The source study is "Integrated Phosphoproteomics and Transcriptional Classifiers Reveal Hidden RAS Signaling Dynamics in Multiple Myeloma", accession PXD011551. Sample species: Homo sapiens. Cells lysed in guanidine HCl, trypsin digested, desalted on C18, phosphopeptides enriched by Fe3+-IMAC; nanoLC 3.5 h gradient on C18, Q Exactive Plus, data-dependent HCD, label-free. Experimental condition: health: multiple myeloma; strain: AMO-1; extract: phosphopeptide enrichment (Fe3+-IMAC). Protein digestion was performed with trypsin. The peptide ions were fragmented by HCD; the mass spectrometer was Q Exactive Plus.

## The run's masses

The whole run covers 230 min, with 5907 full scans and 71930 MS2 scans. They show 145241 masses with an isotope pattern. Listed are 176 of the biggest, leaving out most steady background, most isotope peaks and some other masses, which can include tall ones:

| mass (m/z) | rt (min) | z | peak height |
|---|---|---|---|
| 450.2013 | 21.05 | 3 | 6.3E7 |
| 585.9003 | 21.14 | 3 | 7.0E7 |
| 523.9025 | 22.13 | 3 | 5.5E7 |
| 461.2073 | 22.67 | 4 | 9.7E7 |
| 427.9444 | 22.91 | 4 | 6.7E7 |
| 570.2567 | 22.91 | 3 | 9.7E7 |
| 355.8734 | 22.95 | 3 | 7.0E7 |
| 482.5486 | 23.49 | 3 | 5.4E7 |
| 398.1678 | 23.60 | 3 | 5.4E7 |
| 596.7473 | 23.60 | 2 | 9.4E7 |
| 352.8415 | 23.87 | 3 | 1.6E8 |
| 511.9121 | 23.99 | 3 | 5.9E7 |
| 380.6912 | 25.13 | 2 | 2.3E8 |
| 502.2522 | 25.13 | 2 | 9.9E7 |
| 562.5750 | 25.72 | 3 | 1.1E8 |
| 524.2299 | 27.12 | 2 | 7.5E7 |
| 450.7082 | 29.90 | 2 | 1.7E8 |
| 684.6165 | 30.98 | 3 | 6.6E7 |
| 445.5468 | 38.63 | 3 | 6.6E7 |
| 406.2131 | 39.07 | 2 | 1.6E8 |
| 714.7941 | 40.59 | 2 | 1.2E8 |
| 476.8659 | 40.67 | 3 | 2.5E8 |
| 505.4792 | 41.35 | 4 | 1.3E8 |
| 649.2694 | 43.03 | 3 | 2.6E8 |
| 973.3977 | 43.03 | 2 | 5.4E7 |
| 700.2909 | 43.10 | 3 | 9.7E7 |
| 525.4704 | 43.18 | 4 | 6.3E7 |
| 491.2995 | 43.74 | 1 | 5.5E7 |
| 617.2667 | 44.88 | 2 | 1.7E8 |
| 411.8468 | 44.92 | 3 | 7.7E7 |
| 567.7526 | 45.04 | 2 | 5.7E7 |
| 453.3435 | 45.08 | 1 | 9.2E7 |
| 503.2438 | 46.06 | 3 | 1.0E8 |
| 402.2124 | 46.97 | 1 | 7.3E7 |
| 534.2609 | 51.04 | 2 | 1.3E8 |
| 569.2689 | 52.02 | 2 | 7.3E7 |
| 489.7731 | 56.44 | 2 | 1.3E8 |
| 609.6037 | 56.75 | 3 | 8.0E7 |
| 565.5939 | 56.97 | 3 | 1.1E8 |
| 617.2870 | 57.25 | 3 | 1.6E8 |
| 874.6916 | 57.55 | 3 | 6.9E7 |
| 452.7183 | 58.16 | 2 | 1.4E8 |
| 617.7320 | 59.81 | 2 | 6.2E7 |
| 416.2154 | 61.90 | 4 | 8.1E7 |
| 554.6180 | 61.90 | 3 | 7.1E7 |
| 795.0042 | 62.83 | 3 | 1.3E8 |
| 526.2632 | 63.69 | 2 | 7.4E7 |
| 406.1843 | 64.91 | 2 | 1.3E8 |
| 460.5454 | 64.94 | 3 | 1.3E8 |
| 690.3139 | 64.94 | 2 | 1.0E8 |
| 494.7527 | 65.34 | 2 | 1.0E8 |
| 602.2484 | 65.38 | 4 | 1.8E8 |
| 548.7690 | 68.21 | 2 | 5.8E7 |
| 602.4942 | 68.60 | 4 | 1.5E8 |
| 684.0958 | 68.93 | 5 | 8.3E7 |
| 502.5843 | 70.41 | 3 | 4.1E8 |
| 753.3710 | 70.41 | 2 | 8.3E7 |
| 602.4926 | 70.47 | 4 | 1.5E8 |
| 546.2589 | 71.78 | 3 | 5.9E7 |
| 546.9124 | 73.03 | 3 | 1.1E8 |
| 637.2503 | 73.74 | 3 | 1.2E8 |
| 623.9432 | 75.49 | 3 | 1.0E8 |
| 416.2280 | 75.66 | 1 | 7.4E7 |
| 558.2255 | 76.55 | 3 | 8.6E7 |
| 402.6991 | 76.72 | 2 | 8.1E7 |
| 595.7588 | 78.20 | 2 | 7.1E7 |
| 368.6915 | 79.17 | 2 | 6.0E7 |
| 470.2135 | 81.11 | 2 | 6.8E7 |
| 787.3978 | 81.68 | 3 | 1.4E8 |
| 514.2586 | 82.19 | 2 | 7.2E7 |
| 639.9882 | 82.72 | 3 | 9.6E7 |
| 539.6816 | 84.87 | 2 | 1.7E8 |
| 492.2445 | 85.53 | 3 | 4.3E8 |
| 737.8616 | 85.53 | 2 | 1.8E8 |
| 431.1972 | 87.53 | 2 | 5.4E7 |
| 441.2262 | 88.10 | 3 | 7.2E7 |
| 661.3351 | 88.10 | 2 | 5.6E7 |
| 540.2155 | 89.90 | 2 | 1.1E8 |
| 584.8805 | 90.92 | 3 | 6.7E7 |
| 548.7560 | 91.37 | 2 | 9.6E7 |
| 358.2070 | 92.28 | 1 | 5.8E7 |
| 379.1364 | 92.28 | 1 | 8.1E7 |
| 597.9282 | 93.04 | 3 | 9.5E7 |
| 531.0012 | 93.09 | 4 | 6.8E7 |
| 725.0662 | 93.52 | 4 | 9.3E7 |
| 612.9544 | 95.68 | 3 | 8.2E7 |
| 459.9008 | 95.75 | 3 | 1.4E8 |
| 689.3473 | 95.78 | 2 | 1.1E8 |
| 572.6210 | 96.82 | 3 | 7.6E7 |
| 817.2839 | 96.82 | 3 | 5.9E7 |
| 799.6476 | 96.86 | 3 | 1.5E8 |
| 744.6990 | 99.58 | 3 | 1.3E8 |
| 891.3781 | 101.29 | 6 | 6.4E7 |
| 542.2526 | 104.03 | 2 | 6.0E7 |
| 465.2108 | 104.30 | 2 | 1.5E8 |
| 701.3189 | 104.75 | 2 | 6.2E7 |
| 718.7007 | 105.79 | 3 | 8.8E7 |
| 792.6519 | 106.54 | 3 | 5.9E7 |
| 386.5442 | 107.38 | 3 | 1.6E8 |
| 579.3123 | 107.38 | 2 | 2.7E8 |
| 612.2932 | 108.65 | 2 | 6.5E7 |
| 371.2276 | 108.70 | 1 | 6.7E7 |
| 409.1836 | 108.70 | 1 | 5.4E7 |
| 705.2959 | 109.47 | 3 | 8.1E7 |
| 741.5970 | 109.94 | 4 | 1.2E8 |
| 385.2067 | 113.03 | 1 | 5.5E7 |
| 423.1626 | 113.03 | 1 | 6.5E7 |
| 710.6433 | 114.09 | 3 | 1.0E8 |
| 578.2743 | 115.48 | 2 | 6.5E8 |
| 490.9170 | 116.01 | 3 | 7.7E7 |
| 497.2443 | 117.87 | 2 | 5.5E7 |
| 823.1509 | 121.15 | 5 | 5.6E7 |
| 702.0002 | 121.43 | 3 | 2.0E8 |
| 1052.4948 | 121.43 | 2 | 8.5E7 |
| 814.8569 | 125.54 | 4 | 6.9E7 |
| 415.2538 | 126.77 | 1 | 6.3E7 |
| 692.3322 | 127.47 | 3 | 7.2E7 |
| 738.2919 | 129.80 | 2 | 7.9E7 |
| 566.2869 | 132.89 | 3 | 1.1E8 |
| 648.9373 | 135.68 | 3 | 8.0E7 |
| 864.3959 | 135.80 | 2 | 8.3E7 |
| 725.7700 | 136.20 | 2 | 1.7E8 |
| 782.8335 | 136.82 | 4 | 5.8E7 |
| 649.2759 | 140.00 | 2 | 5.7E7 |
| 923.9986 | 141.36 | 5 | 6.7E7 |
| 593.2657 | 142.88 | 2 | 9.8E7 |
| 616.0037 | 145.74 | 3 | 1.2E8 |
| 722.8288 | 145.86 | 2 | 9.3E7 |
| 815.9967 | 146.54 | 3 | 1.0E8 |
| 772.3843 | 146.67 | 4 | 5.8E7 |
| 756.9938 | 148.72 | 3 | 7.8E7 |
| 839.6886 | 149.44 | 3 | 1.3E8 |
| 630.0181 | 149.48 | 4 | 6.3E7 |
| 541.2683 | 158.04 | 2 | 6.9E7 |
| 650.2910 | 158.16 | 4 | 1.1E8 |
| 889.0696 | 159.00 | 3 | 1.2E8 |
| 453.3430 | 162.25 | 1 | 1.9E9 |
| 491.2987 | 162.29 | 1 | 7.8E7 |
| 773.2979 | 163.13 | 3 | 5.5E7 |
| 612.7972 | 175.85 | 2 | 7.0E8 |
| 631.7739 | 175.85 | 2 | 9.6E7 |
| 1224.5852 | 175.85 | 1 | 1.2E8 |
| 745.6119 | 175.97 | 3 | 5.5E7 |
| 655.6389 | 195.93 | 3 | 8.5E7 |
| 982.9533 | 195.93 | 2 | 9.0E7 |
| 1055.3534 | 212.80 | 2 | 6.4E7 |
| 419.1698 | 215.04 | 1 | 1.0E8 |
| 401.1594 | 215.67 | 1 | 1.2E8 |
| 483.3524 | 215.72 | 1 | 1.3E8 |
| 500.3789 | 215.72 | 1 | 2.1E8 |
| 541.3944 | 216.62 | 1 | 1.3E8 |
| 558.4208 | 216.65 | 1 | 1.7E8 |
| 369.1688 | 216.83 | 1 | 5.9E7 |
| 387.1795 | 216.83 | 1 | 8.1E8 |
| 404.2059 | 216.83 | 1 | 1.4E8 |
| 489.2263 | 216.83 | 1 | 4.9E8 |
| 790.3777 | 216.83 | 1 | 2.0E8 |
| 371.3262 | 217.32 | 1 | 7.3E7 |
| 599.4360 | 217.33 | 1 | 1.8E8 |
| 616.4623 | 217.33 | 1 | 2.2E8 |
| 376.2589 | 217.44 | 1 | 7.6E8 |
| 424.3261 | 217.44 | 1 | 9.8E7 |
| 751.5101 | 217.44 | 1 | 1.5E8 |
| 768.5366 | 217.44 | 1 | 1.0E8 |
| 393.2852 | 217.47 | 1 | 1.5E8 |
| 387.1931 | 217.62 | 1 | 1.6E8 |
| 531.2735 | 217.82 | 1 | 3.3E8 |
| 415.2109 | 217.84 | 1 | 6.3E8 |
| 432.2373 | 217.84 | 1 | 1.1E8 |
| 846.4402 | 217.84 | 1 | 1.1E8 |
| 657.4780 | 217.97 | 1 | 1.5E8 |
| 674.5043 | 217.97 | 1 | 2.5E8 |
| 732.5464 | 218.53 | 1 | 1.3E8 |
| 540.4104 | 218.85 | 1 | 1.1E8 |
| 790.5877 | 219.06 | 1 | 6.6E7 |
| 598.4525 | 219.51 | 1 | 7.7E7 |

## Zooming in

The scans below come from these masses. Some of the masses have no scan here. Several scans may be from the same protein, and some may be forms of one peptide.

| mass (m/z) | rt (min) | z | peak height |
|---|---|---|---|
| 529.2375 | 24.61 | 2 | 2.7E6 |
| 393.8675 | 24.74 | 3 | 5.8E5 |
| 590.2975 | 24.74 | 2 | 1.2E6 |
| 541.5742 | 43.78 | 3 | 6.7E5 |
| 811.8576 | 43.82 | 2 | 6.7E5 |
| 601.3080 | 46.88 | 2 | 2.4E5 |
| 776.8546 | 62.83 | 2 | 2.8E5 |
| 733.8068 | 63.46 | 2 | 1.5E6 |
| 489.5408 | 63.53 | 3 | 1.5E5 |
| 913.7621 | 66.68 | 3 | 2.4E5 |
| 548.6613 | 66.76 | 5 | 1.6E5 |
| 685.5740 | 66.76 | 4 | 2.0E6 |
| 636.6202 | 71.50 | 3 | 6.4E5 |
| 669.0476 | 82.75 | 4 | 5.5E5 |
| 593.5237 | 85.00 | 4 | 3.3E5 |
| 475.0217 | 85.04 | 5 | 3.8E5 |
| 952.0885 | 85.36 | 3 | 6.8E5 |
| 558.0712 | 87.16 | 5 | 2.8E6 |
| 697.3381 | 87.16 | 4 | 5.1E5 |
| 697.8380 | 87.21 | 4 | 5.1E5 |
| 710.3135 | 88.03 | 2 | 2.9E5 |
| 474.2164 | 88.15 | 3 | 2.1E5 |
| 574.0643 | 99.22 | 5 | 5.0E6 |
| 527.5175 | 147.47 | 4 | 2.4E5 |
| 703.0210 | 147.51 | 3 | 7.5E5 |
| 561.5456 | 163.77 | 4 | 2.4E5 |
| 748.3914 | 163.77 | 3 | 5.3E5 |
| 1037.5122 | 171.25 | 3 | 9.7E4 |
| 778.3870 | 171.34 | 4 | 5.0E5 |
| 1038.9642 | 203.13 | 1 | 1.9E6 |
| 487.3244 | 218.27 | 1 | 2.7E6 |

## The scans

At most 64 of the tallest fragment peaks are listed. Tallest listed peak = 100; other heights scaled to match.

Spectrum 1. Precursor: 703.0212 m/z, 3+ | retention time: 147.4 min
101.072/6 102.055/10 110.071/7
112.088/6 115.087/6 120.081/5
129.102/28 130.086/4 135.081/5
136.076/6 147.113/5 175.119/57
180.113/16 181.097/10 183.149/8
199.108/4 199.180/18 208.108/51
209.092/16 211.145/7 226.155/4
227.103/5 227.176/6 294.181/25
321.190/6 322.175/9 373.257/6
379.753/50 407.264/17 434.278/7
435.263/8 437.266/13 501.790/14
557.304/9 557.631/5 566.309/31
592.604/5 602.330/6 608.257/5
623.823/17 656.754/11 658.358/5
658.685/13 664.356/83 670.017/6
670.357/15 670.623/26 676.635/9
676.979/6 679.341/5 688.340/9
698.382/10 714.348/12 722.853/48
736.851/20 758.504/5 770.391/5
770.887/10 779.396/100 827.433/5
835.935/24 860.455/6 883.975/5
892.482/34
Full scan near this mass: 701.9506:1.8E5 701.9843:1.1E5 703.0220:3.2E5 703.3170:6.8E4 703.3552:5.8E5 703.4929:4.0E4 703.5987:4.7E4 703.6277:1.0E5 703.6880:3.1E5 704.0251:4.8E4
Rank 1: QPLLLS(+79.97)EDEEDTKRVVR
Confidence in the match: confident
Protein: Eukaryotic translation initiation factor 3 subunit C-like protein (EIF3CL, B5ME19) (or a close relative)
Interpreted peaks: 175.119 [y1], 373.257 [y3], 758.504 [y6], 379.753 [y6++], 437.266 [y7++], 501.790 [y8++], 566.309 [y9++], 623.823 [y10++], 688.340 [y11++], 557.304 [y9-H2O++], 679.341 [y11-H2O++], 722.853 [y12-H3PO4++], 779.396 [y13-H3PO4++], 835.935 [y14-H3PO4++], 892.482 [y15-H3PO4++], 208.108 [b2-H2O], 209.092 [b2-NH3], 321.190 [b3-H2O], 322.175 [b3-NH3], 434.278 [b4-H2O], 435.263 [b4-NH3], 101.072 [a1], 670.357 [precursor-H3PO4+++], 183.149 [PL-CO internal], 199.180 [LL-CO internal], 211.145 [PL internal], 227.176 [LL internal], 102.055 [imm(E)], 112.088 [imm(R-NH3)]

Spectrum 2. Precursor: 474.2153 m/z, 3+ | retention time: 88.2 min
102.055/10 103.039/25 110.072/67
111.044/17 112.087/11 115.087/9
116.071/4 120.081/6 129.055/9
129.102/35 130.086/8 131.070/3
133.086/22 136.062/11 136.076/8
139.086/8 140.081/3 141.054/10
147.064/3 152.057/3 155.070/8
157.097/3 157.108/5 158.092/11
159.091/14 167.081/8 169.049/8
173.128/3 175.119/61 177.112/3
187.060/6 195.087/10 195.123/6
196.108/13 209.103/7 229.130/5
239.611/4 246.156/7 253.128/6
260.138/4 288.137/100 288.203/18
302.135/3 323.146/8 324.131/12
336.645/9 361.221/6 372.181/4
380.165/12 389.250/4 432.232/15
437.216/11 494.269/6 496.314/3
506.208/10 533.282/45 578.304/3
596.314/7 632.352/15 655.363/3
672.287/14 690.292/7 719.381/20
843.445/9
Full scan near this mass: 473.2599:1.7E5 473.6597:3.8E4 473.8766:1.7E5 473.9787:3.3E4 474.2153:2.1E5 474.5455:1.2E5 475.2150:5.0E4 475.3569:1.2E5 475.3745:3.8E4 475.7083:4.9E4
Rank 1: HGGAGGS(+79.97)PSVTWAR via the M+1 peak
Confidence in the match: probable
Protein: BRD4-interacting chromatin-remodeling complex-associated protein (BICRA, Q9NZM4)
Interpreted peaks: 175.119 [y1], 246.156 [y2], 432.232 [y3], 533.282 [y4], 632.352 [y5], 719.381 [y6], 195.087 [b2], 323.146 [b4], 380.165 [b5], 157.108 [y1-H2O], 158.092 [y1-NH3], 229.130 [y2-NH3], 506.208 [b7-H3PO4], 302.135 [b8-H3PO4++], 690.292 [b9-H3PO4], 110.072 [imm(H)], 112.087 [imm(R-NH3)], 159.091 [imm(W)]

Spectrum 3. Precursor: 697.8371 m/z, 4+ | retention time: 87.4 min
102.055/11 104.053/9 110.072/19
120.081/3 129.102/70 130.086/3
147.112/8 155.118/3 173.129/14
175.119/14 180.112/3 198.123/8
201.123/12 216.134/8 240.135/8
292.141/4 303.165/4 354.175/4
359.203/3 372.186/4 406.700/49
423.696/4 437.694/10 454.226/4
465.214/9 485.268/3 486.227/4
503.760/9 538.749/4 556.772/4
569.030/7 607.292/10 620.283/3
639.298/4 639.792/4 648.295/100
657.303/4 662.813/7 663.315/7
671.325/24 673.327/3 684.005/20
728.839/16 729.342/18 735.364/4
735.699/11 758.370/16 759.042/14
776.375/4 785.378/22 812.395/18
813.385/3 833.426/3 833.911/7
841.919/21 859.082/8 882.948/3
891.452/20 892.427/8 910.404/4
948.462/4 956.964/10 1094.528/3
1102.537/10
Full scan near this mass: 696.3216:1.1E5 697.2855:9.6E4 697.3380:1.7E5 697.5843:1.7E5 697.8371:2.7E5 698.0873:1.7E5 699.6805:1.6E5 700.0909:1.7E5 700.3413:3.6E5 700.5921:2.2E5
Rank 1: ISSKS(+79.97)PGHMVILDQTKGDHC(+57.02)RPSR via the M+2 peak
Confidence in the match: likely
Alternatives: ISS(+79.97)KSPGHMVILDQTKGDHC(+57.02)RPSR via the M+2 peak (unlikely)
The doubt is over which residue is modified.
Protein: SAFB-like transcription modulator (SLTM, Q9NWH9)
Interpreted peaks (best match): 175.119 [y1], 359.203 [y3], 812.395 [y6], 406.700 [y6++], 556.772 [y9++], 607.292 [y10++], 671.325 [y11++], 728.839 [y12++], 486.227 [y12+++], 785.378 [y13++], 841.919 [y14++], 891.452 [y15++], 956.964 [y16++], 684.005 [y17+++], 1102.537 [y19++], 735.364 [y19+++], 201.123 [b2], 437.694 [b8++], 1094.528 [y9-H2O], 662.813 [y11-NH3++], 776.375 [y13-H2O++], 882.948 [y15-NH3++], 948.462 [y16-NH3++], 485.268 [b5-H3PO4], 454.226 [b9-H3PO4++], 503.760 [b10-H3PO4++], 173.129 [a2], 198.123 [SK-H2O internal], 216.134 [SK internal], 292.141 [PGH internal], 303.165 [SSK internal], 104.053 [imm(M)], 110.072 [imm(H)], 663.315 [y11-NH3++ isotope], 729.342 [y12++ isotope], 735.699 [y19+++ isotope]

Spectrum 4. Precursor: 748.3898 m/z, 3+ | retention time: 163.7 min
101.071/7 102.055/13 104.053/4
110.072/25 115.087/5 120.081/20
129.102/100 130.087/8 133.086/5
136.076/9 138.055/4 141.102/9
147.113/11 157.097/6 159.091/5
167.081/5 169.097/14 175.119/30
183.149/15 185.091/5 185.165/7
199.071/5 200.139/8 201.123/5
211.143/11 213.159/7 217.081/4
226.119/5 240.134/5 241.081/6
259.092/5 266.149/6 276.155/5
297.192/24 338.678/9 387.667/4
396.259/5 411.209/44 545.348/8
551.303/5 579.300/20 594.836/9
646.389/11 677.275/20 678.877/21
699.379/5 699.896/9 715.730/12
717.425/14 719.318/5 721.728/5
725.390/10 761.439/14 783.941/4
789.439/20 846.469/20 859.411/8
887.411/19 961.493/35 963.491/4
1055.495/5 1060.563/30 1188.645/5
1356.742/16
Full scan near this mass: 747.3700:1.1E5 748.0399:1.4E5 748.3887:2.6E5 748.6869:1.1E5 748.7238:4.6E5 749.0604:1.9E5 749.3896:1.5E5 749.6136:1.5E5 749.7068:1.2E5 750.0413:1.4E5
Rank 1: ARGGS(+79.97)PAPLPAKVDEATSGLIR
Confidence in the match: confident
Protein: BRD4-interacting chromatin-remodeling complex-associated protein (BICRA, Q9NZM4)
Interpreted peaks: 175.119 [y1], 646.389 [y6], 717.425 [y7], 846.469 [y8], 961.493 [y9], 1060.563 [y10], 1188.645 [y11], 594.836 [y11++], 1356.742 [y13], 678.877 [y13++], 783.941 [y15++], 677.275 [b7], 387.667 [b8++], 887.411 [b9], 1055.495 [b11], 411.209 [b5-H3PO4], 579.300 [b7-H3PO4], 338.678 [b8-H3PO4++], 789.439 [b9-H3PO4], 715.730 [precursor-H3PO4+++], 141.102 [PA-CO internal], 169.097 [PA internal], 183.149 [PL-CO internal], 200.139 [AK internal], 211.143 [PL internal], 266.149 [PAP internal], 297.192 [PAK internal], 396.259 [PAKV internal], 102.055 [imm(E)]

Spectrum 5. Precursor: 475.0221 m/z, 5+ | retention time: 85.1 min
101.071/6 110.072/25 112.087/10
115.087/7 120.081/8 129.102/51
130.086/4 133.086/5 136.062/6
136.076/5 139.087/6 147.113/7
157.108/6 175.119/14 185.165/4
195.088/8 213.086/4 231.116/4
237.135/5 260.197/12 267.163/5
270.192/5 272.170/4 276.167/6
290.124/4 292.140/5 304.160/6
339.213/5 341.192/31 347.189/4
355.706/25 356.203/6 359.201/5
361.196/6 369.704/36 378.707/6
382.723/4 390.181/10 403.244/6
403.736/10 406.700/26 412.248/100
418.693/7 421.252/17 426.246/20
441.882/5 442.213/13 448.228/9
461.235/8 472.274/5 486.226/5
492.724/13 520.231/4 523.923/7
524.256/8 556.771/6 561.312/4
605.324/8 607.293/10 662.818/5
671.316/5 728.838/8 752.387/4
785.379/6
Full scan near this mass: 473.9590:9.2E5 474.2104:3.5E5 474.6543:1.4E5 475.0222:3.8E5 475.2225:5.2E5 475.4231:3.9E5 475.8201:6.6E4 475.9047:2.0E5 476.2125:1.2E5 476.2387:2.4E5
Rank 1: S(+79.97)PGHMVILDQTKGDHC(+57.02)RPSR
Confidence in the match: probable
Protein: SAFB-like transcription modulator (SLTM, Q9NWH9)
Interpreted peaks: 175.119 [y1], 359.201 [y3], 406.700 [y6++], 492.724 [y8++], 556.771 [y9++], 607.293 [y10++], 728.838 [y12++], 486.226 [y12+++], 785.379 [y13++], 523.923 [y13+++], 157.108 [y1-H2O], 341.192 [y3-H2O], 292.140 [PGH internal], 101.071 [imm(Q)], 110.072 [imm(H)], 112.087 [imm(R-NH3)], 524.256 [y13+++ isotope]

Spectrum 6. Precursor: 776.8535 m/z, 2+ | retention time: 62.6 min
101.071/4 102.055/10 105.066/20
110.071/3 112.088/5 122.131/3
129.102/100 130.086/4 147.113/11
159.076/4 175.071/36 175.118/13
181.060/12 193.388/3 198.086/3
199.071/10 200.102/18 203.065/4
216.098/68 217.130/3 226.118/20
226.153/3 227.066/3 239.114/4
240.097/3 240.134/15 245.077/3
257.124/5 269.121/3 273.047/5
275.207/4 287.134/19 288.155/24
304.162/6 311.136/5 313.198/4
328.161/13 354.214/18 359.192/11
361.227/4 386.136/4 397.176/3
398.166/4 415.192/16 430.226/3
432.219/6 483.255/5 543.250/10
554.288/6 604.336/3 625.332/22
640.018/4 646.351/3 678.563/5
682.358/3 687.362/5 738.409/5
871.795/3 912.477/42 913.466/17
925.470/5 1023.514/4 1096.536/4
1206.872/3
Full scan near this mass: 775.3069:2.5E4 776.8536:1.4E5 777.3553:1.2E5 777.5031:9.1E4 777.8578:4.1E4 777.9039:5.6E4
Rank 1: SQAQQPQKEAALS(+79.97)S
Confidence in the match: likely
Alternatives: SQAQQPQKEAALSS(+79.97) (unlikely)
The doubt is over which residue is modified.
Protein: Protein LSM12 (LSM12, Q3MHD2)
Interpreted peaks (best match): 273.047 [y2], 386.136 [y3], 216.098 [b2], 287.134 [b3], 415.192 [b4], 543.250 [b5], 1096.536 [b10], 175.071 [y2-H3PO4], 288.155 [y3-H3PO4], 359.192 [y4-H3PO4], 430.226 [y5-H3PO4], 687.362 [y7-H3PO4], 912.477 [y9-H3PO4], 198.086 [b2-H2O], 199.071 [b2-NH3], 269.121 [b3-H2O], 398.166 [b4-NH3], 328.161 [QAQ internal], 354.214 [PQK internal], 483.255 [PQKE internal], 554.288 [PQKEA internal], 625.332 [PQKEAA internal], 101.071 [imm(Q)], 102.055 [imm(E)]

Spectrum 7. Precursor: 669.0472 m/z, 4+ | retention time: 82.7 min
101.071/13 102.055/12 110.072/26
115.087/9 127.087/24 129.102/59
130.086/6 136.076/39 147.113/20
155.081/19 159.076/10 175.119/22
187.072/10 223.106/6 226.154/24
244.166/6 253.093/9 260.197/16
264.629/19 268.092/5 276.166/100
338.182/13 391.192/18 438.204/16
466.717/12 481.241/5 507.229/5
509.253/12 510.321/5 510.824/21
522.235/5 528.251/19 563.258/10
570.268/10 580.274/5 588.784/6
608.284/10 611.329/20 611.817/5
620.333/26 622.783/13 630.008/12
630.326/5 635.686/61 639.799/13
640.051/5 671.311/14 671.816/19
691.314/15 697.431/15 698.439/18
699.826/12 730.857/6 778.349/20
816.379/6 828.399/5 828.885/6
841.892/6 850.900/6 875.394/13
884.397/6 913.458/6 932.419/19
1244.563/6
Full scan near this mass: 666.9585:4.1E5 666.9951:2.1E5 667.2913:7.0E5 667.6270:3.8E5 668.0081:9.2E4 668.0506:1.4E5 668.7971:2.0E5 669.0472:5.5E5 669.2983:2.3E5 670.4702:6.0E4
Rank 1: DT(+79.97)SGPRKEWHGPPSQGPSYHDTR via the M+1 peak
Confidence in the match: possible
Alternatives: DTS(+79.97)GPRKEWHGPPSQGPSYHDTR via the M+1 peak (possible)
The doubt is over which residue is modified.
Protein: SAFB-like transcription modulator (SLTM, Q9NWH9)
Interpreted peaks (best match): 175.119 [y1], 276.166 [y2], 391.192 [y3], 528.251 [y4], 264.629 [y4++], 691.314 [y5], 778.349 [y6], 875.394 [y7], 438.204 [y7++], 932.419 [y8], 466.717 [y8++], 1244.563 [y11], 622.783 [y11++], 671.311 [y12++], 699.826 [y13++], 522.235 [y9-NH3++], 588.784 [b10-H3PO4++], 127.087 [GP-CO internal], 155.081 [GP internal], 253.093 [HD internal], 101.071 [imm(Q)], 102.055 [imm(E)], 110.072 [imm(H)], 136.076 [imm(Y)], 671.816 [y12++ isotope]

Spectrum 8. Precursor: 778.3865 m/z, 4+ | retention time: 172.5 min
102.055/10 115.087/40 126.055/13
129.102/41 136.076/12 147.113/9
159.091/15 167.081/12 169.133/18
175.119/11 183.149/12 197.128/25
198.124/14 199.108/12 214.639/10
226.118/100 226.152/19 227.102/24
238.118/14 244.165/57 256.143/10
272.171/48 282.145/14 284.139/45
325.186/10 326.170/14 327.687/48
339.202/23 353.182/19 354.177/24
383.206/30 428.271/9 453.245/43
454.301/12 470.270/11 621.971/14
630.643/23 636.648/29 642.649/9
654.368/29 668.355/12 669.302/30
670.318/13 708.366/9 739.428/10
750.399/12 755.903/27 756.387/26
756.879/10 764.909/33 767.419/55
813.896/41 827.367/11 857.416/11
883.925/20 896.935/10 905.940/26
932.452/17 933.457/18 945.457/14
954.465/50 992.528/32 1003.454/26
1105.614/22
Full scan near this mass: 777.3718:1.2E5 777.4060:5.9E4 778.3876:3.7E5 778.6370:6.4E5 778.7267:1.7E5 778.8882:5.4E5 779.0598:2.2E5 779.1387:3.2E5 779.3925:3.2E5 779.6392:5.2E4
Rank 1: KWPQGAVPQLPPSAPATS(+79.97)EMTTTPERPR
Confidence in the match: unlikely
Alternatives: KWPQGAVPQLPPSAPAT(+79.97)SEMTTTPERPR (unlikely); KWPQGAVPQLPPSAPATSEMTTT(+79.97)PERPR (unlikely); KWPQGAVPQLPPSAPATSEMT(+79.97)TTPERPR (unlikely)
The doubt is over which residue is modified.
Protein: Multifunctional protein CAD (CAD, P27708), if the peptide is right
Interpreted peaks (best match): 175.119 [y1], 272.171 [y2], 428.271 [y3], 214.639 [y3++], 654.368 [y5], 327.687 [y5++], 827.367 [y14++], 1003.454 [y18++], 669.302 [y18+++], 668.355 [b6], 767.419 [b7], 992.528 [b9], 1105.614 [b10], 813.896 [y15-H3PO4++], 857.416 [y16-H3PO4++], 905.940 [y17-H3PO4++], 954.465 [y18-H3PO4++], 750.399 [b7-NH3], 739.428 [a7], 282.145 [PPS internal], 325.186 [VPQ internal], 339.202 [PQL internal], 353.182 [PPSA internal], 354.177 [PQGA internal], 453.245 [PQGAV internal], 102.055 [imm(E)], 159.091 [imm(W)]

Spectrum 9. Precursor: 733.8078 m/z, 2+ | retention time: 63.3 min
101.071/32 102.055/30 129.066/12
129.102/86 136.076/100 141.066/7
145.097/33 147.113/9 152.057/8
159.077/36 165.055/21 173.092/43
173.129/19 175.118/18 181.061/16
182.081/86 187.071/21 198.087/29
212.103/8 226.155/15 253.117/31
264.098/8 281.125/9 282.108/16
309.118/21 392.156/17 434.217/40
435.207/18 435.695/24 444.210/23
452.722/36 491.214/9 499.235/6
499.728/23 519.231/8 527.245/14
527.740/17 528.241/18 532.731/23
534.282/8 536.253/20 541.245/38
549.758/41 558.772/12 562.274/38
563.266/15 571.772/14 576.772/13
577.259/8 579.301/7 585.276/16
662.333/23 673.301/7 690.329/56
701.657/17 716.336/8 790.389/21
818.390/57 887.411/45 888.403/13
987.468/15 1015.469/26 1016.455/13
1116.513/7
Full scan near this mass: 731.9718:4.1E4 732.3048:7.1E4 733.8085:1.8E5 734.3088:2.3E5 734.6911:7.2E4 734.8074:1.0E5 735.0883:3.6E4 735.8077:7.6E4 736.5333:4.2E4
Rank 1: GGYRQQQS(+79.97)QTAY
Confidence in the match: probable
Alternatives: GGYRQQQSQT(+79.97)AY (unlikely)
The doubt is over which residue is modified.
Protein: Eukaryotic translation initiation factor 3 subunit C-like protein (EIF3CL, B5ME19) (or a close relative)
Interpreted peaks (best match): 182.081 [y1], 253.117 [y2], 434.217 [b4], 562.274 [b5], 690.329 [b6], 818.390 [b7], 673.301 [b6-NH3], 887.411 [b8-H3PO4], 444.210 [b8-H3PO4++], 1015.469 [b9-H3PO4], 1116.513 [b10-H3PO4], 558.772 [b10-H3PO4++], 662.333 [a6], 790.389 [a7], 101.071 [imm(Q)], 136.076 [imm(Y)]

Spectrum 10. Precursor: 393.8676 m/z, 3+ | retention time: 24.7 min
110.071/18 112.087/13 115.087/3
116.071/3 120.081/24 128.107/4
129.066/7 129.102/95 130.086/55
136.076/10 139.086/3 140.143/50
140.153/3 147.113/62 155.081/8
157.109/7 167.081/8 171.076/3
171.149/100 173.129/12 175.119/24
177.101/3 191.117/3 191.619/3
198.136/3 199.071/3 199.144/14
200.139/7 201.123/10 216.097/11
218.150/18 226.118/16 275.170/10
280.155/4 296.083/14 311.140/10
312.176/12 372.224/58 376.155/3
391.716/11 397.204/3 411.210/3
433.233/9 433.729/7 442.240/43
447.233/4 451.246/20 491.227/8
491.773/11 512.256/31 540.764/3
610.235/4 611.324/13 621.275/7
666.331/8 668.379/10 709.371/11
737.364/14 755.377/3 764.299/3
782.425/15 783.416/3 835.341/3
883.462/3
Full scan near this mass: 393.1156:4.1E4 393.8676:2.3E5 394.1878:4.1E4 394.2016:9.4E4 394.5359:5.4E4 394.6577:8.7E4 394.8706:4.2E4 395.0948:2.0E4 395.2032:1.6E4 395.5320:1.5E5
Rank 1: VVTNARS(+79.97)PGAK
Confidence in the match: confident
Protein: SAFB-like transcription modulator (SLTM, Q9NWH9)
Interpreted peaks: 147.113 [y1], 218.150 [y2], 275.170 [y3], 372.224 [y4], 491.227 [y9++], 540.764 [y10++], 199.144 [b2], 129.102 [y1-H2O], 130.086 [y1-NH3], 200.139 [y2-H2O], 201.123 [y2-NH3], 668.379 [y7-H3PO4], 782.425 [y8-H3PO4], 391.716 [y8-H3PO4++], 442.240 [y9-H3PO4++], 491.773 [y10-H3PO4++], 397.204 [b4-NH3], 171.149 [a2], 129.066 [GA internal], 155.081 [PG internal], 216.097 [TN internal], 226.118 [PGA internal], 112.087 [imm(R-NH3)]

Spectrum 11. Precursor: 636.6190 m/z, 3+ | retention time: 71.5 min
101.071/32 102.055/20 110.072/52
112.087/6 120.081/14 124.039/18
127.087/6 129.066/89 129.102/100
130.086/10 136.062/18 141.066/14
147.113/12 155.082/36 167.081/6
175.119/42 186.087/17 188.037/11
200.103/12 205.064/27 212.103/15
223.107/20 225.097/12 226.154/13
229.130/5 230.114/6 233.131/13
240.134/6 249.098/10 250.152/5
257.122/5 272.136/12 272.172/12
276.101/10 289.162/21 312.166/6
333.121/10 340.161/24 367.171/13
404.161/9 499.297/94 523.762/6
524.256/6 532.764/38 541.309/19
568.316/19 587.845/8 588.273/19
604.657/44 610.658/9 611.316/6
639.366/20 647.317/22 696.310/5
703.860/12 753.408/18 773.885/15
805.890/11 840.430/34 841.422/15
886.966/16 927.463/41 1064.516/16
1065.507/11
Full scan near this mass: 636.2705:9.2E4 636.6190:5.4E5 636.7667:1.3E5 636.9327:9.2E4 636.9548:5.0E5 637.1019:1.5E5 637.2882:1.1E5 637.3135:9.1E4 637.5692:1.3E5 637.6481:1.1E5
Rank 1: AGAGM(+15.99)ITQHSSNAS(+79.97)PINR
Confidence in the match: confident
Protein: SAFB-like transcription modulator (SLTM, Q9NWH9)
Interpreted peaks: 175.119 [y1], 289.162 [y2], 499.297 [y4], 250.152 [y4++], 696.310 [y12++], 129.066 [b2], 200.103 [b3], 257.122 [b4], 404.161 [b5], 272.136 [y2-NH3], 568.316 [y5-H3PO4], 639.366 [y6-H3PO4], 753.408 [y7-H3PO4], 840.430 [y8-H3PO4], 927.463 [y9-H3PO4], 1064.516 [y10-H3PO4], 532.764 [y10-H3PO4++], 647.317 [y12-H3PO4++], 703.860 [y13-H3PO4++], 805.890 [y15-H3PO4++], 841.422 [y16-H3PO4++], 340.161 [b5-CH4SO], 101.071 [a2], 229.130 [a4], 186.087 [NA internal], 205.064 [GM(+15.99) internal], 212.103 [TQ-H2O internal], 225.097 [HS internal], 230.114 [TQ internal], 276.101 [AGM(+15.99) internal], 333.121 [GAGM(+15.99) internal], 367.171 [TQH internal], 110.072 [imm(H)], 112.087 [imm(R-NH3)]

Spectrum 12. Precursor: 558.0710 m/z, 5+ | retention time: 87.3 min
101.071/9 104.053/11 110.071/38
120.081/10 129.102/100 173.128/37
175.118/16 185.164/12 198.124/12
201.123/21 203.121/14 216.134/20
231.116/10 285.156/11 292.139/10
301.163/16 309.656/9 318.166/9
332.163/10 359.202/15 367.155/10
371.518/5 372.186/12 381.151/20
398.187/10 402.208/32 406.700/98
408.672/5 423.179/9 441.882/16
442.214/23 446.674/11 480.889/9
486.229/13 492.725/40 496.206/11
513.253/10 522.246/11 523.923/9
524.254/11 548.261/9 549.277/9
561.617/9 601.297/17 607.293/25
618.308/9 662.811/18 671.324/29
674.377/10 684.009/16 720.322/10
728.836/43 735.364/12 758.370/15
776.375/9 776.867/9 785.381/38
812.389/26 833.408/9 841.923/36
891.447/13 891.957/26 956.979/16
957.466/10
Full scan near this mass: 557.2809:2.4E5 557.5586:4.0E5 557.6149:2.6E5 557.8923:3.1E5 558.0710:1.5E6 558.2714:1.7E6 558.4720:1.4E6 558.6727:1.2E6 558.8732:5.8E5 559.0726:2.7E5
Relative to scan 5, this peptide measures about 415.24 Da heavier. The peaks in common include that scan's y3, y6++, y8++, y10++, y12++, y12+++, y13++ and y13+++.
Rank 1: ISSKS(+79.97)PGHMVILDQTKGDHC(+57.02)RPSR
Confidence in the match: likely
Alternatives: ISS(+79.97)KSPGHMVILDQTKGDHC(+57.02)RPSR (unlikely)
The doubt is over which residue is modified.
Protein: SAFB-like transcription modulator (SLTM, Q9NWH9)
Interpreted peaks (best match): 175.118 [y1], 359.202 [y3], 812.389 [y6], 406.700 [y6++], 492.725 [y8++], 371.518 [y9+++], 607.293 [y10++], 671.324 [y11++], 728.836 [y12++], 486.229 [y12+++], 785.381 [y13++], 523.923 [y13+++], 841.923 [y14++], 561.617 [y14+++], 891.447 [y15++], 956.979 [y16++], 684.009 [y17+++], 735.364 [y19+++], 201.123 [b2], 398.187 [y6-NH3++], 548.261 [y9-NH3++], 662.811 [y11-NH3++], 720.322 [y12-NH3++], 776.375 [y13-H2O++], 776.867 [y13-NH3++], 833.408 [y14-NH3++], 173.128 [a2], 198.124 [SK-H2O internal], 203.121 [MV-CO internal], 216.134 [SK internal], 231.116 [MV internal], 292.139 [PGH internal], 423.179 [PGHM internal], 522.246 [PGHMV internal], 101.071 [imm(Q)], 104.053 [imm(M)], 110.071 [imm(H)], 524.254 [y13+++ isotope], 891.957 [y15++ isotope]

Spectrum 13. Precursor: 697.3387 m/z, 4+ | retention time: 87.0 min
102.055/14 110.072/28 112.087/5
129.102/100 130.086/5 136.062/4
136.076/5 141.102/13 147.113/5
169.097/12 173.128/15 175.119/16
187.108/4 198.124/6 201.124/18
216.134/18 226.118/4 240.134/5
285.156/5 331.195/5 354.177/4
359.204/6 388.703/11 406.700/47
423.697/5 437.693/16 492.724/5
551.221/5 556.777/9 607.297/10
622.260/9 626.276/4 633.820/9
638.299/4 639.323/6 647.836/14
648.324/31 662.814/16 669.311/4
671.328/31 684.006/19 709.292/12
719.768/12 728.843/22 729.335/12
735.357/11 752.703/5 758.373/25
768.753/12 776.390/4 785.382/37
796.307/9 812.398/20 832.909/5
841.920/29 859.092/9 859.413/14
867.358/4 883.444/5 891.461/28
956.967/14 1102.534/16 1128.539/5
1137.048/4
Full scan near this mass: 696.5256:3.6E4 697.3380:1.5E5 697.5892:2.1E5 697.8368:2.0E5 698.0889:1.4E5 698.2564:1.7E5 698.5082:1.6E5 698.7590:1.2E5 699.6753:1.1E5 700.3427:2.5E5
Compared with scan 5, the neutral mass is about 415.25 Da heavier. Shared peaks include that scan's y1, y3, y6++, y8++, y9++, y10++, y12++ and y13++.
Rank 1: ISSKS(+79.97)PGHMVILDQTKGDHC(+57.02)RPSR
Confidence in the match: probable
Alternatives: ISS(+79.97)KSPGHMVILDQTKGDHC(+57.02)RPSR (unlikely)
The doubt is over which residue is modified.
Protein: SAFB-like transcription modulator (SLTM, Q9NWH9)
Interpreted peaks (best match): 175.119 [y1], 359.204 [y3], 812.398 [y6], 406.700 [y6++], 492.724 [y8++], 556.777 [y9++], 607.297 [y10++], 671.328 [y11++], 728.843 [y12++], 785.382 [y13++], 841.920 [y14++], 891.461 [y15++], 956.967 [y16++], 684.006 [y17+++], 1102.534 [y19++], 735.357 [y19+++], 201.124 [b2], 437.693 [b8++], 662.814 [y11-NH3++], 832.909 [y14-H2O++], 1137.048 [y20-H3PO4++], 776.390 [b8-H3PO4], 388.703 [b8-H3PO4++], 173.128 [a2], 198.124 [SK-H2O internal], 216.134 [SK internal], 110.072 [imm(H)], 112.087 [imm(R-NH3)]

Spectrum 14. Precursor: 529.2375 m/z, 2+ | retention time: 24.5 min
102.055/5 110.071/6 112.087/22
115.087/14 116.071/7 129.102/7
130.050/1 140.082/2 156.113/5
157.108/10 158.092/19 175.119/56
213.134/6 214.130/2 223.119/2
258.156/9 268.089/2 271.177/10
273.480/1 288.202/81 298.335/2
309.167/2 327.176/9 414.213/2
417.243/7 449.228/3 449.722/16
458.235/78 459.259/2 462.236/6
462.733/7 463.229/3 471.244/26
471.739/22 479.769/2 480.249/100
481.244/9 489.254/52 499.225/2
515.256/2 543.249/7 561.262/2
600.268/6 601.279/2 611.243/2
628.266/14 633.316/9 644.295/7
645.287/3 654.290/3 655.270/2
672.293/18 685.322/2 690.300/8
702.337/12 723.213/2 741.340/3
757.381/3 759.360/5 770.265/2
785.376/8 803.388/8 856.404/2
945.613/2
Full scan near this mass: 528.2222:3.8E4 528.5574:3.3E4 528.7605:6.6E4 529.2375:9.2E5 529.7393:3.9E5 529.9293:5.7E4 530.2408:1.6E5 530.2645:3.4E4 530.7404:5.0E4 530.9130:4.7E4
Rank 1: RTS(+79.97)SEELR
Confidence in the match: probable
Protein: SLAIN motif-containing protein 2 (SLAIN2, Q9P270)
Interpreted peaks: 175.119 [y1], 288.202 [y2], 417.243 [y3], 633.316 [y5], 258.156 [b2], 770.265 [b6], 157.108 [y1-H2O], 158.092 [y1-NH3], 271.177 [y2-NH3], 702.337 [y6-H3PO4], 803.388 [y7-H3PO4], 327.176 [b3-H3PO4], 414.213 [b4-H3PO4], 543.249 [b5-H3PO4], 672.293 [b6-H3PO4], 785.376 [b7-H3PO4], 480.249 [precursor-H3PO4++], 102.055 [imm(E)], 112.087 [imm(R-NH3)]

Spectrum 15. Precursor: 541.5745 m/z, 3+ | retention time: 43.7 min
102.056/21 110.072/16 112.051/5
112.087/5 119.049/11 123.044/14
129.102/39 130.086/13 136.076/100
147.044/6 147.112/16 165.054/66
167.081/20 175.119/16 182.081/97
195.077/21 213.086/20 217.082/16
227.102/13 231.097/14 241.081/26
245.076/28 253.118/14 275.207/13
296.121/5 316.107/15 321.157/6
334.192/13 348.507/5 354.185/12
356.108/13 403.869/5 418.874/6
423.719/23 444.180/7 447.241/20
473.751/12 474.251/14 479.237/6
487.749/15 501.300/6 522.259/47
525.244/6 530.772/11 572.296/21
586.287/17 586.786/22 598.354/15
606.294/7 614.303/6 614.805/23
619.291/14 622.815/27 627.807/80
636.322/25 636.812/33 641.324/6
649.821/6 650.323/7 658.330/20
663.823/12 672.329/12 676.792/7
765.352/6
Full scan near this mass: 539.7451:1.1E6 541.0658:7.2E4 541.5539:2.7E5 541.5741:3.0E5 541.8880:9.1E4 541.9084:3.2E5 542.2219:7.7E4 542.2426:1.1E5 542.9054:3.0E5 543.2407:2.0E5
Rank 1: RGGYRQQQS(+79.97)QTAY
Confidence in the match: confident
Protein: Eukaryotic translation initiation factor 3 subunit C-like protein (EIF3CL, B5ME19) (or a close relative)
Interpreted peaks: 182.081 [y1], 253.118 [y2], 423.719 [b7++], 487.749 [b8++], 479.237 [b8-NH3++], 522.259 [b9-H3PO4++], 586.287 [b10-H3PO4++], 636.812 [b11-H3PO4++], 672.329 [b12-H3PO4++], 112.087 [imm(R-NH3)], 136.076 [imm(Y)], 586.786 [b10-H3PO4++ isotope]

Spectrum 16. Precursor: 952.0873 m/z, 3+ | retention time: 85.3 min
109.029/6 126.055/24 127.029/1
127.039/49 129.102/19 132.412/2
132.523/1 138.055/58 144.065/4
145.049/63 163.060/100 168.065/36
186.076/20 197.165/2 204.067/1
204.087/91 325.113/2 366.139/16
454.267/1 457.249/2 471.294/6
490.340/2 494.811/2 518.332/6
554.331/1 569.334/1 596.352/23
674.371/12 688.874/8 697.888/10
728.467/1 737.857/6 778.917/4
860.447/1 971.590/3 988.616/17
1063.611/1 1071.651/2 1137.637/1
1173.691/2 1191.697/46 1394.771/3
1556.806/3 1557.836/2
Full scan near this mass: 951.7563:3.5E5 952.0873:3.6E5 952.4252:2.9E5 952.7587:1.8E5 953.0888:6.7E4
Rank 1: KIYIPLN(+1864.63)K via the M+1 peak
Confidence in the match: probable
Protein: Nicastrin (NCSTN, Q92542)
Interpreted peaks: 471.294 [y4], 518.332 [b4], 728.467 [b6], 129.102 [y1-H2O], 454.267 [y4-NH3], 490.340 [a4], 138.055 [HexNAc fragment oxonium], 144.065 [HexNAc fragment oxonium], 168.065 [HexNAc-2H2O oxonium], 186.076 [HexNAc-H2O oxonium], 204.087 [HexNAc oxonium], 366.139 [HexHexNAc oxonium], 494.811 [Y0++], 596.352 [Y1++], 697.888 [Y2++], 778.917 [Y3++], 988.616 [Y0], 1191.697 [Y1], 1394.771 [Y2], 1556.806 [Y3]

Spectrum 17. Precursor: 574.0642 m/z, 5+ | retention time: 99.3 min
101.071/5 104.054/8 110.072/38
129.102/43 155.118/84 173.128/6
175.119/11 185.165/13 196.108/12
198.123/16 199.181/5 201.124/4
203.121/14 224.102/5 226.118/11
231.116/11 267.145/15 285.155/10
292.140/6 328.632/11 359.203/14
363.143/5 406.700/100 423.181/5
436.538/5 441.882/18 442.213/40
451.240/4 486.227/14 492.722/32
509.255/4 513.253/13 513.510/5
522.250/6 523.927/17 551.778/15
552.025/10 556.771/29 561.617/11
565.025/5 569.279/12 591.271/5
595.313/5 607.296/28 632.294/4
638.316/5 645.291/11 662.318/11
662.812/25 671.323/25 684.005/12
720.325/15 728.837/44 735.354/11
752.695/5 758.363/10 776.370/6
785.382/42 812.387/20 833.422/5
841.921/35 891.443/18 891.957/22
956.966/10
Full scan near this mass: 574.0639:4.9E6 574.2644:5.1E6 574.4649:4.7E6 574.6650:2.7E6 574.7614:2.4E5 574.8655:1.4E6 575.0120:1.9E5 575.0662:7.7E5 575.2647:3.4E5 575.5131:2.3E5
Relative to scan 13, the neutral mass is about 79.96 Da heavier. The peaks in common include scan 13's y11++, y12++, y13++, y14++, y15++, y16++, y17+++ and y19+++.
Rank 1: ISS(+79.97)KS(+79.97)PGHMVILDQTKGDHC(+57.02)RPSR
Confidence in the match: likely
Alternatives: IS(+79.97)SKS(+79.97)PGHMVILDQTKGDHC(+57.02)RPSR (unlikely)
The doubt is over which residue is modified.
Protein: SAFB-like transcription modulator (SLTM, Q9NWH9)
Interpreted peaks (best match): 175.119 [y1], 359.203 [y3], 812.387 [y6], 406.700 [y6++], 492.722 [y8++], 556.771 [y9++], 607.296 [y10++], 671.323 [y11++], 728.837 [y12++], 486.227 [y12+++], 785.382 [y13++], 523.927 [y13+++], 841.921 [y14++], 561.617 [y14+++], 891.443 [y15++], 956.966 [y16++], 638.316 [y16+++], 684.005 [y17+++], 735.354 [y19+++], 201.124 [b2], 662.318 [y11-H2O++], 662.812 [y11-NH3++], 720.325 [y12-NH3++], 776.370 [y13-H2O++], 173.128 [a2], 203.121 [MV-CO internal], 231.116 [MV internal], 292.140 [PGH internal], 423.181 [PGHM internal], 522.250 [PGHMV internal], 101.071 [imm(Q)], 104.054 [imm(M)], 110.072 [imm(H)]

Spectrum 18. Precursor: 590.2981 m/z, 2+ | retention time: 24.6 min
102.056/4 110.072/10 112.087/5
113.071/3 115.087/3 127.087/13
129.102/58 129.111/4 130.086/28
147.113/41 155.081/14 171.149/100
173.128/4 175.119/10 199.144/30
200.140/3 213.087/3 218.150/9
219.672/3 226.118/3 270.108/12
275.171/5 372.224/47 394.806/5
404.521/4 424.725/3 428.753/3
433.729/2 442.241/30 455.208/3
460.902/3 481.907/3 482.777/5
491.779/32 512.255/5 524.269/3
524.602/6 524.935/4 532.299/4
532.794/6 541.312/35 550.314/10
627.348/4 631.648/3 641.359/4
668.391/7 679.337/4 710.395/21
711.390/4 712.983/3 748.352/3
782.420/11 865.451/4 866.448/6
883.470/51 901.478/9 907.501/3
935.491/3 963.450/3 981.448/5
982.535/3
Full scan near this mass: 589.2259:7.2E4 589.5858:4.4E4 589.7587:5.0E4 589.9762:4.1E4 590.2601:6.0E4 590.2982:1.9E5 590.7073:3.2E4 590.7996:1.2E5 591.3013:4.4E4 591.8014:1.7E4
The same neutral mass as scan 10, in a different charge state and at about the same time. The peaks in common include that scan's b2, y1, y2, y3 and y4.
Rank 1: VVTNARS(+79.97)PGAK
Confidence in the match: confident
Protein: SAFB-like transcription modulator (SLTM, Q9NWH9)
Interpreted peaks: 147.113 [y1], 218.150 [y2], 275.171 [y3], 372.224 [y4], 981.448 [y9], 199.144 [b2], 129.102 [y1-H2O], 130.086 [y1-NH3], 200.140 [y2-H2O], 748.352 [y7-H2O], 782.420 [y8-H3PO4], 883.470 [y9-H3PO4], 442.241 [y9-H3PO4++], 982.535 [y10-H3PO4], 491.779 [y10-H3PO4++], 710.395 [b7-H3PO4], 171.149 [a2], 541.312 [precursor-H3PO4++], 127.087 [PG-CO internal], 155.081 [PG internal], 226.118 [PGA internal], 112.087 [imm(R-NH3)]

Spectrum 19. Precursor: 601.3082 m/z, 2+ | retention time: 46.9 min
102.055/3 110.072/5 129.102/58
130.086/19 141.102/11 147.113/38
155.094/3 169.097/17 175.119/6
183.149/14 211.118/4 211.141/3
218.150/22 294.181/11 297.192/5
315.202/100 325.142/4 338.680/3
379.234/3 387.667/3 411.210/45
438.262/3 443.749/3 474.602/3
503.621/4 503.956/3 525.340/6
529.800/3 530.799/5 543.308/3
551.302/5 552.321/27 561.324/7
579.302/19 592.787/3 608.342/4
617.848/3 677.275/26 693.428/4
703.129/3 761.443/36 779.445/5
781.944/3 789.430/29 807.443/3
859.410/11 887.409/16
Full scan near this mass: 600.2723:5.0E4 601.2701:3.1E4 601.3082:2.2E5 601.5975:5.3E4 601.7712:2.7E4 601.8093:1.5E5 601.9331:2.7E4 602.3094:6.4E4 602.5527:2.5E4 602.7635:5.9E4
Against scan 4, this peptide measures about 1041.55 Da lighter. The peaks in common include that scan's b7, b8++ and b9. Shifted by that mass: that scan's y13 to 315.202 (y3 here).
Rank 1: ARGGS(+79.97)PAPLPAK
Confidence in the match: confident
Protein: BRD4-interacting chromatin-remodeling complex-associated protein (BICRA, Q9NZM4)
Interpreted peaks: 147.113 [y1], 218.150 [y2], 315.202 [y3], 525.340 [y5], 693.428 [y7], 677.275 [b7], 387.667 [b8++], 887.409 [b9], 129.102 [y1-H2O], 130.086 [y1-NH3], 297.192 [y3-H2O], 211.118 [b2-NH3], 411.210 [b5-H3PO4], 579.302 [b7-H3PO4], 338.680 [b8-H3PO4++], 789.430 [b9-H3PO4], 443.749 [b10-H3PO4++], 552.321 [precursor-H3PO4++], 592.787 [precursor-NH3++], 141.102 [PA-CO internal], 169.097 [PA internal], 379.234 [PAPL internal]

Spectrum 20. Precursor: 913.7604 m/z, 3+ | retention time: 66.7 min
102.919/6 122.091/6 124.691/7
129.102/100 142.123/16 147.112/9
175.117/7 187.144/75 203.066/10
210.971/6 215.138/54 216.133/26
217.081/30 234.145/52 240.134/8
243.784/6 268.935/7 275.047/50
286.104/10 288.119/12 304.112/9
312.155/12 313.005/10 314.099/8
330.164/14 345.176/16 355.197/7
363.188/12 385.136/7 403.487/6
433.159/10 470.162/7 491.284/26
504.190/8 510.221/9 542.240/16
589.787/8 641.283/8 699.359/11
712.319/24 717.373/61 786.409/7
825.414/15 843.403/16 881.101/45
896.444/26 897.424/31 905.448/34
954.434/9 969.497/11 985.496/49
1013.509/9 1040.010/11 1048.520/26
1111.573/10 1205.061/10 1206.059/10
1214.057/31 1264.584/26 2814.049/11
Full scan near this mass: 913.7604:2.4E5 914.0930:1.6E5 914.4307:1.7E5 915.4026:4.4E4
Rank 1: ITDSEASKPKDGQDAIAQS(+79.97)PEKESK
Confidence in the match: confident
Protein: SAFB-like transcription modulator (SLTM, Q9NWH9)
Interpreted peaks: 147.112 [y1], 234.145 [y2], 363.188 [y3], 491.284 [y4], 717.373 [y6], 542.240 [y9++], 954.434 [y17++], 215.138 [b2], 330.164 [b3], 129.102 [y1-H2O], 216.133 [y2-H2O], 345.176 [y3-H2O], 699.359 [y6-H2O], 786.409 [y7-H3PO4], 985.496 [y9-H3PO4], 589.787 [y10-H2O++], 905.448 [y17-H3PO4++], 969.497 [y18-H3PO4++], 1048.520 [y20-H3PO4++], 1264.584 [y24-H3PO4++], 312.155 [b3-H2O], 187.144 [a2], 881.101 [precursor-H3PO4+++], 203.066 [DS internal], 217.081 [TD internal], 286.104 [TDS-H2O internal], 288.119 [SEA internal], 304.112 [TDS internal], 355.197 [PEK internal], 641.283 [PKDGQD internal]

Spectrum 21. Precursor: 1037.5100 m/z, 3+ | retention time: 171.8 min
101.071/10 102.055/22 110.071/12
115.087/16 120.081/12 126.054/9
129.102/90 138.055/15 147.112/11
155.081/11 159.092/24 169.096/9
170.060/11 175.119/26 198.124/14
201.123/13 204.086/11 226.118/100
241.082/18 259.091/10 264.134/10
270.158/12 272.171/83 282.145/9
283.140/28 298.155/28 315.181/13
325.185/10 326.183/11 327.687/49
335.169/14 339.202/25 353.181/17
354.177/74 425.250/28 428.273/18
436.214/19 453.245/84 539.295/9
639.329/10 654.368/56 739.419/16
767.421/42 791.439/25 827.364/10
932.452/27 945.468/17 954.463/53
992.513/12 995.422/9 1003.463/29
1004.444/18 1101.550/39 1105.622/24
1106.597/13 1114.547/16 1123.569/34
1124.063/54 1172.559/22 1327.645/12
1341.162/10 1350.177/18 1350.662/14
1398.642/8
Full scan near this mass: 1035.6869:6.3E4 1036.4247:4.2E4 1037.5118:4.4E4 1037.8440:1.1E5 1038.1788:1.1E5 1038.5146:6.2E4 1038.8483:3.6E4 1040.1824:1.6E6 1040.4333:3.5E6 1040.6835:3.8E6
Rank 1: KWPQGAVPQLPPSAPATSEMTTT(+79.97)PERPR
Confidence in the match: possible
Alternatives: KWPQGAVPQLPPSAPATS(+79.97)EMTTTPERPR (unlikely); KWPQGAVPQLPPSAPATSEMT(+79.97)TTPERPR (unlikely); KWPQGAVPQLPPSAPAT(+79.97)SEMTTTPERPR (unlikely)
The doubt is over which residue is modified.
Protein: Multifunctional protein CAD (CAD, P27708)
Interpreted peaks (best match): 175.119 [y1], 272.171 [y2], 428.273 [y3], 654.368 [y5], 327.687 [y5++], 827.364 [y14++], 1003.463 [y18++], 1172.559 [y21++], 315.181 [b2], 767.421 [b7], 1105.622 [b10], 270.158 [y4-H2O++], 954.463 [y18-H3PO4++], 1123.569 [y21-H3PO4++], 298.155 [b2-NH3], 264.134 [PPS-H2O internal], 282.145 [PPS internal], 283.140 [PQG internal], 325.185 [VPQ internal], 339.202 [PQL internal], 353.181 [PPSA internal], 354.177 [PQGA internal], 453.245 [PQGAV internal], 101.071 [imm(Q)], 102.055 [imm(E)], 159.092 [imm(W)], 1124.063 [y21-H3PO4++ isotope]

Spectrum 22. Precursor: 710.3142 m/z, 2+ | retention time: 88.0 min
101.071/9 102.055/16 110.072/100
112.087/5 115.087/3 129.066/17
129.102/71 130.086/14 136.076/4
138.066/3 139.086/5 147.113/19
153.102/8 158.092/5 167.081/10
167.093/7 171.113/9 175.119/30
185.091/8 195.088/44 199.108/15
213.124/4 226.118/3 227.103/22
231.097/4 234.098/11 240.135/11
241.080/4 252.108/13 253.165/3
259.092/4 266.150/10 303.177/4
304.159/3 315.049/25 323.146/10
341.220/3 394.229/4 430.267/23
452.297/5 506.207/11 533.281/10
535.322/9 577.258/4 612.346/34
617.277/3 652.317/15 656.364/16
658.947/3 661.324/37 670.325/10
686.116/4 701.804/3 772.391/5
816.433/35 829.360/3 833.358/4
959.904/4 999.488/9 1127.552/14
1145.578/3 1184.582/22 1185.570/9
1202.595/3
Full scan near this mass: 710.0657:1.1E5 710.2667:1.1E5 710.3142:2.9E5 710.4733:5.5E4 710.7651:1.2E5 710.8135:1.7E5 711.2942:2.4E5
Rank 1: HGGAGGS(+79.97)PSVTWAR
Confidence in the match: confident
Protein: BRD4-interacting chromatin-remodeling complex-associated protein (BICRA, Q9NZM4)
Interpreted peaks: 175.119 [y1], 533.281 [y4], 816.433 [y7], 195.088 [b2], 252.108 [b3], 323.146 [b4], 158.092 [y1-NH3], 1127.552 [y12-H3PO4], 1184.582 [y13-H3PO4], 234.098 [b3-H2O], 506.207 [b7-H3PO4], 167.093 [a2], 661.324 [precursor-H3PO4++], 101.071 [GA-CO internal], 129.066 [GA internal], 167.081 [PS-H2O internal], 185.091 [PS internal], 110.072 [imm(H)], 112.087 [imm(R-NH3)]

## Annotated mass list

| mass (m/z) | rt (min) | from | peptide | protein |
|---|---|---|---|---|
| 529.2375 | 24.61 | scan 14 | RTS(+79.97)SEELR | SLAIN2 |
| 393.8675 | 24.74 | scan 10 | VVTNARS(+79.97)PGAK | SLTM |
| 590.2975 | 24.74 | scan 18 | VVTNARS(+79.97)PGAK | SLTM |
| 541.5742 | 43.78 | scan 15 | RGGYRQQQS(+79.97)QTAY | EIF3CL (or a close relative) |
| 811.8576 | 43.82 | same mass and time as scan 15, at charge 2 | RGGYRQQQS(+79.97)QTAY | EIF3CL (or a close relative) |
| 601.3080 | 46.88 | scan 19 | ARGGS(+79.97)PAPLPAK | BICRA |
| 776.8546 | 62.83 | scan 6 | SQAQQPQKEAALS(+79.97)S (site uncertain) | LSM12 |
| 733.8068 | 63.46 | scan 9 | GGYRQQQS(+79.97)QTAY (site uncertain) | EIF3CL (or a close relative) |
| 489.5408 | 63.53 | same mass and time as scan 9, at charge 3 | GGYRQQQS(+79.97)QTAY (site uncertain) | EIF3CL (or a close relative) |
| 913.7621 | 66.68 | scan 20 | ITDSEASKPKDGQDAIAQS(+79.97)PEKESK | SLTM |
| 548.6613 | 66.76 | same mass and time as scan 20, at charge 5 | ITDSEASKPKDGQDAIAQS(+79.97)PEKESK | SLTM |
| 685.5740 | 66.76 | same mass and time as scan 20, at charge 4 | ITDSEASKPKDGQDAIAQS(+79.97)PEKESK | SLTM |
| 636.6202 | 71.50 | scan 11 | AGAGM(+15.99)ITQHSSNAS(+79.97)PINR | SLTM |
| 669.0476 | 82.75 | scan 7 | DT(+79.97)SGPRKEWHGPPSQGPSYHDTR via the M+1 peak (site uncertain) | SLTM |
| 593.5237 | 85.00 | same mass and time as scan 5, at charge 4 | S(+79.97)PGHMVILDQTKGDHC(+57.02)RPSR | SLTM |
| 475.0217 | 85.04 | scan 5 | S(+79.97)PGHMVILDQTKGDHC(+57.02)RPSR | SLTM |
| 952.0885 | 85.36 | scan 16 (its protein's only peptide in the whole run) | KIYIPLN(+1864.63)K via the M+1 peak | NCSTN (rests on one peptide) |
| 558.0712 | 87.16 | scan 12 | ISSKS(+79.97)PGHMVILDQTKGDHC(+57.02)RPSR (site uncertain) | SLTM |
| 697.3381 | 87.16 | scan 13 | ISSKS(+79.97)PGHMVILDQTKGDHC(+57.02)RPSR (site uncertain) | SLTM |
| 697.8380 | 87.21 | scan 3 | ISSKS(+79.97)PGHMVILDQTKGDHC(+57.02)RPSR via the M+2 peak (site uncertain) | SLTM |
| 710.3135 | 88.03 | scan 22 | HGGAGGS(+79.97)PSVTWAR | BICRA |
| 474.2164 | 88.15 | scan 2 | HGGAGGS(+79.97)PSVTWAR via the M+1 peak | BICRA |
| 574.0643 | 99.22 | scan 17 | ISS(+79.97)KS(+79.97)PGHMVILDQTKGDHC(+57.02)RPSR (site uncertain) | SLTM |
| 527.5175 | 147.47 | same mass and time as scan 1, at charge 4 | QPLLLS(+79.97)EDEEDTKRVVR | EIF3CL (or a close relative) |
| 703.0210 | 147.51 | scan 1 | QPLLLS(+79.97)EDEEDTKRVVR | EIF3CL (or a close relative) |
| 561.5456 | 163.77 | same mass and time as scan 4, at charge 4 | ARGGS(+79.97)PAPLPAKVDEATSGLIR | BICRA |
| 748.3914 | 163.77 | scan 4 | ARGGS(+79.97)PAPLPAKVDEATSGLIR | BICRA |
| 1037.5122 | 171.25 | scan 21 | KWPQGAVPQLPPSAPATSEMTTT(+79.97)PERPR (site uncertain) | CAD |
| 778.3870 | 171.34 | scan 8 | KWPQGAVPQLPPSAPATS(+79.97)EMTTTPERPR (only a guess) | CAD, if the peptide is right |
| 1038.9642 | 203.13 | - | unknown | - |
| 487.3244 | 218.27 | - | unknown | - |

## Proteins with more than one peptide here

- Scans 1, 9 and 15: 3 peptides of Eukaryotic translation initiation factor 3 subunit C-like protein (EIF3CL, B5ME19). These scans cover residues 34-50 and 902-914 of its 914 residues. Each could also come from a close relative.
- Scans 2, 4, 19 and 22: 3 peptides of BRD4-interacting chromatin-remodeling complex-associated protein (BICRA, Q9NZM4). These scans cover residues 1250-1263 and 1409-1430 of its 1560 residues.
- Scans 3, 5, 7, 10, 11, 12, 13, 17, 18 and 20: 6 peptides of SAFB-like transcription modulator (SLTM, Q9NWH9). These scans cover residues 271-295, 415-425, 549-572, 960-982 and 989-1006 of its 1034 residues.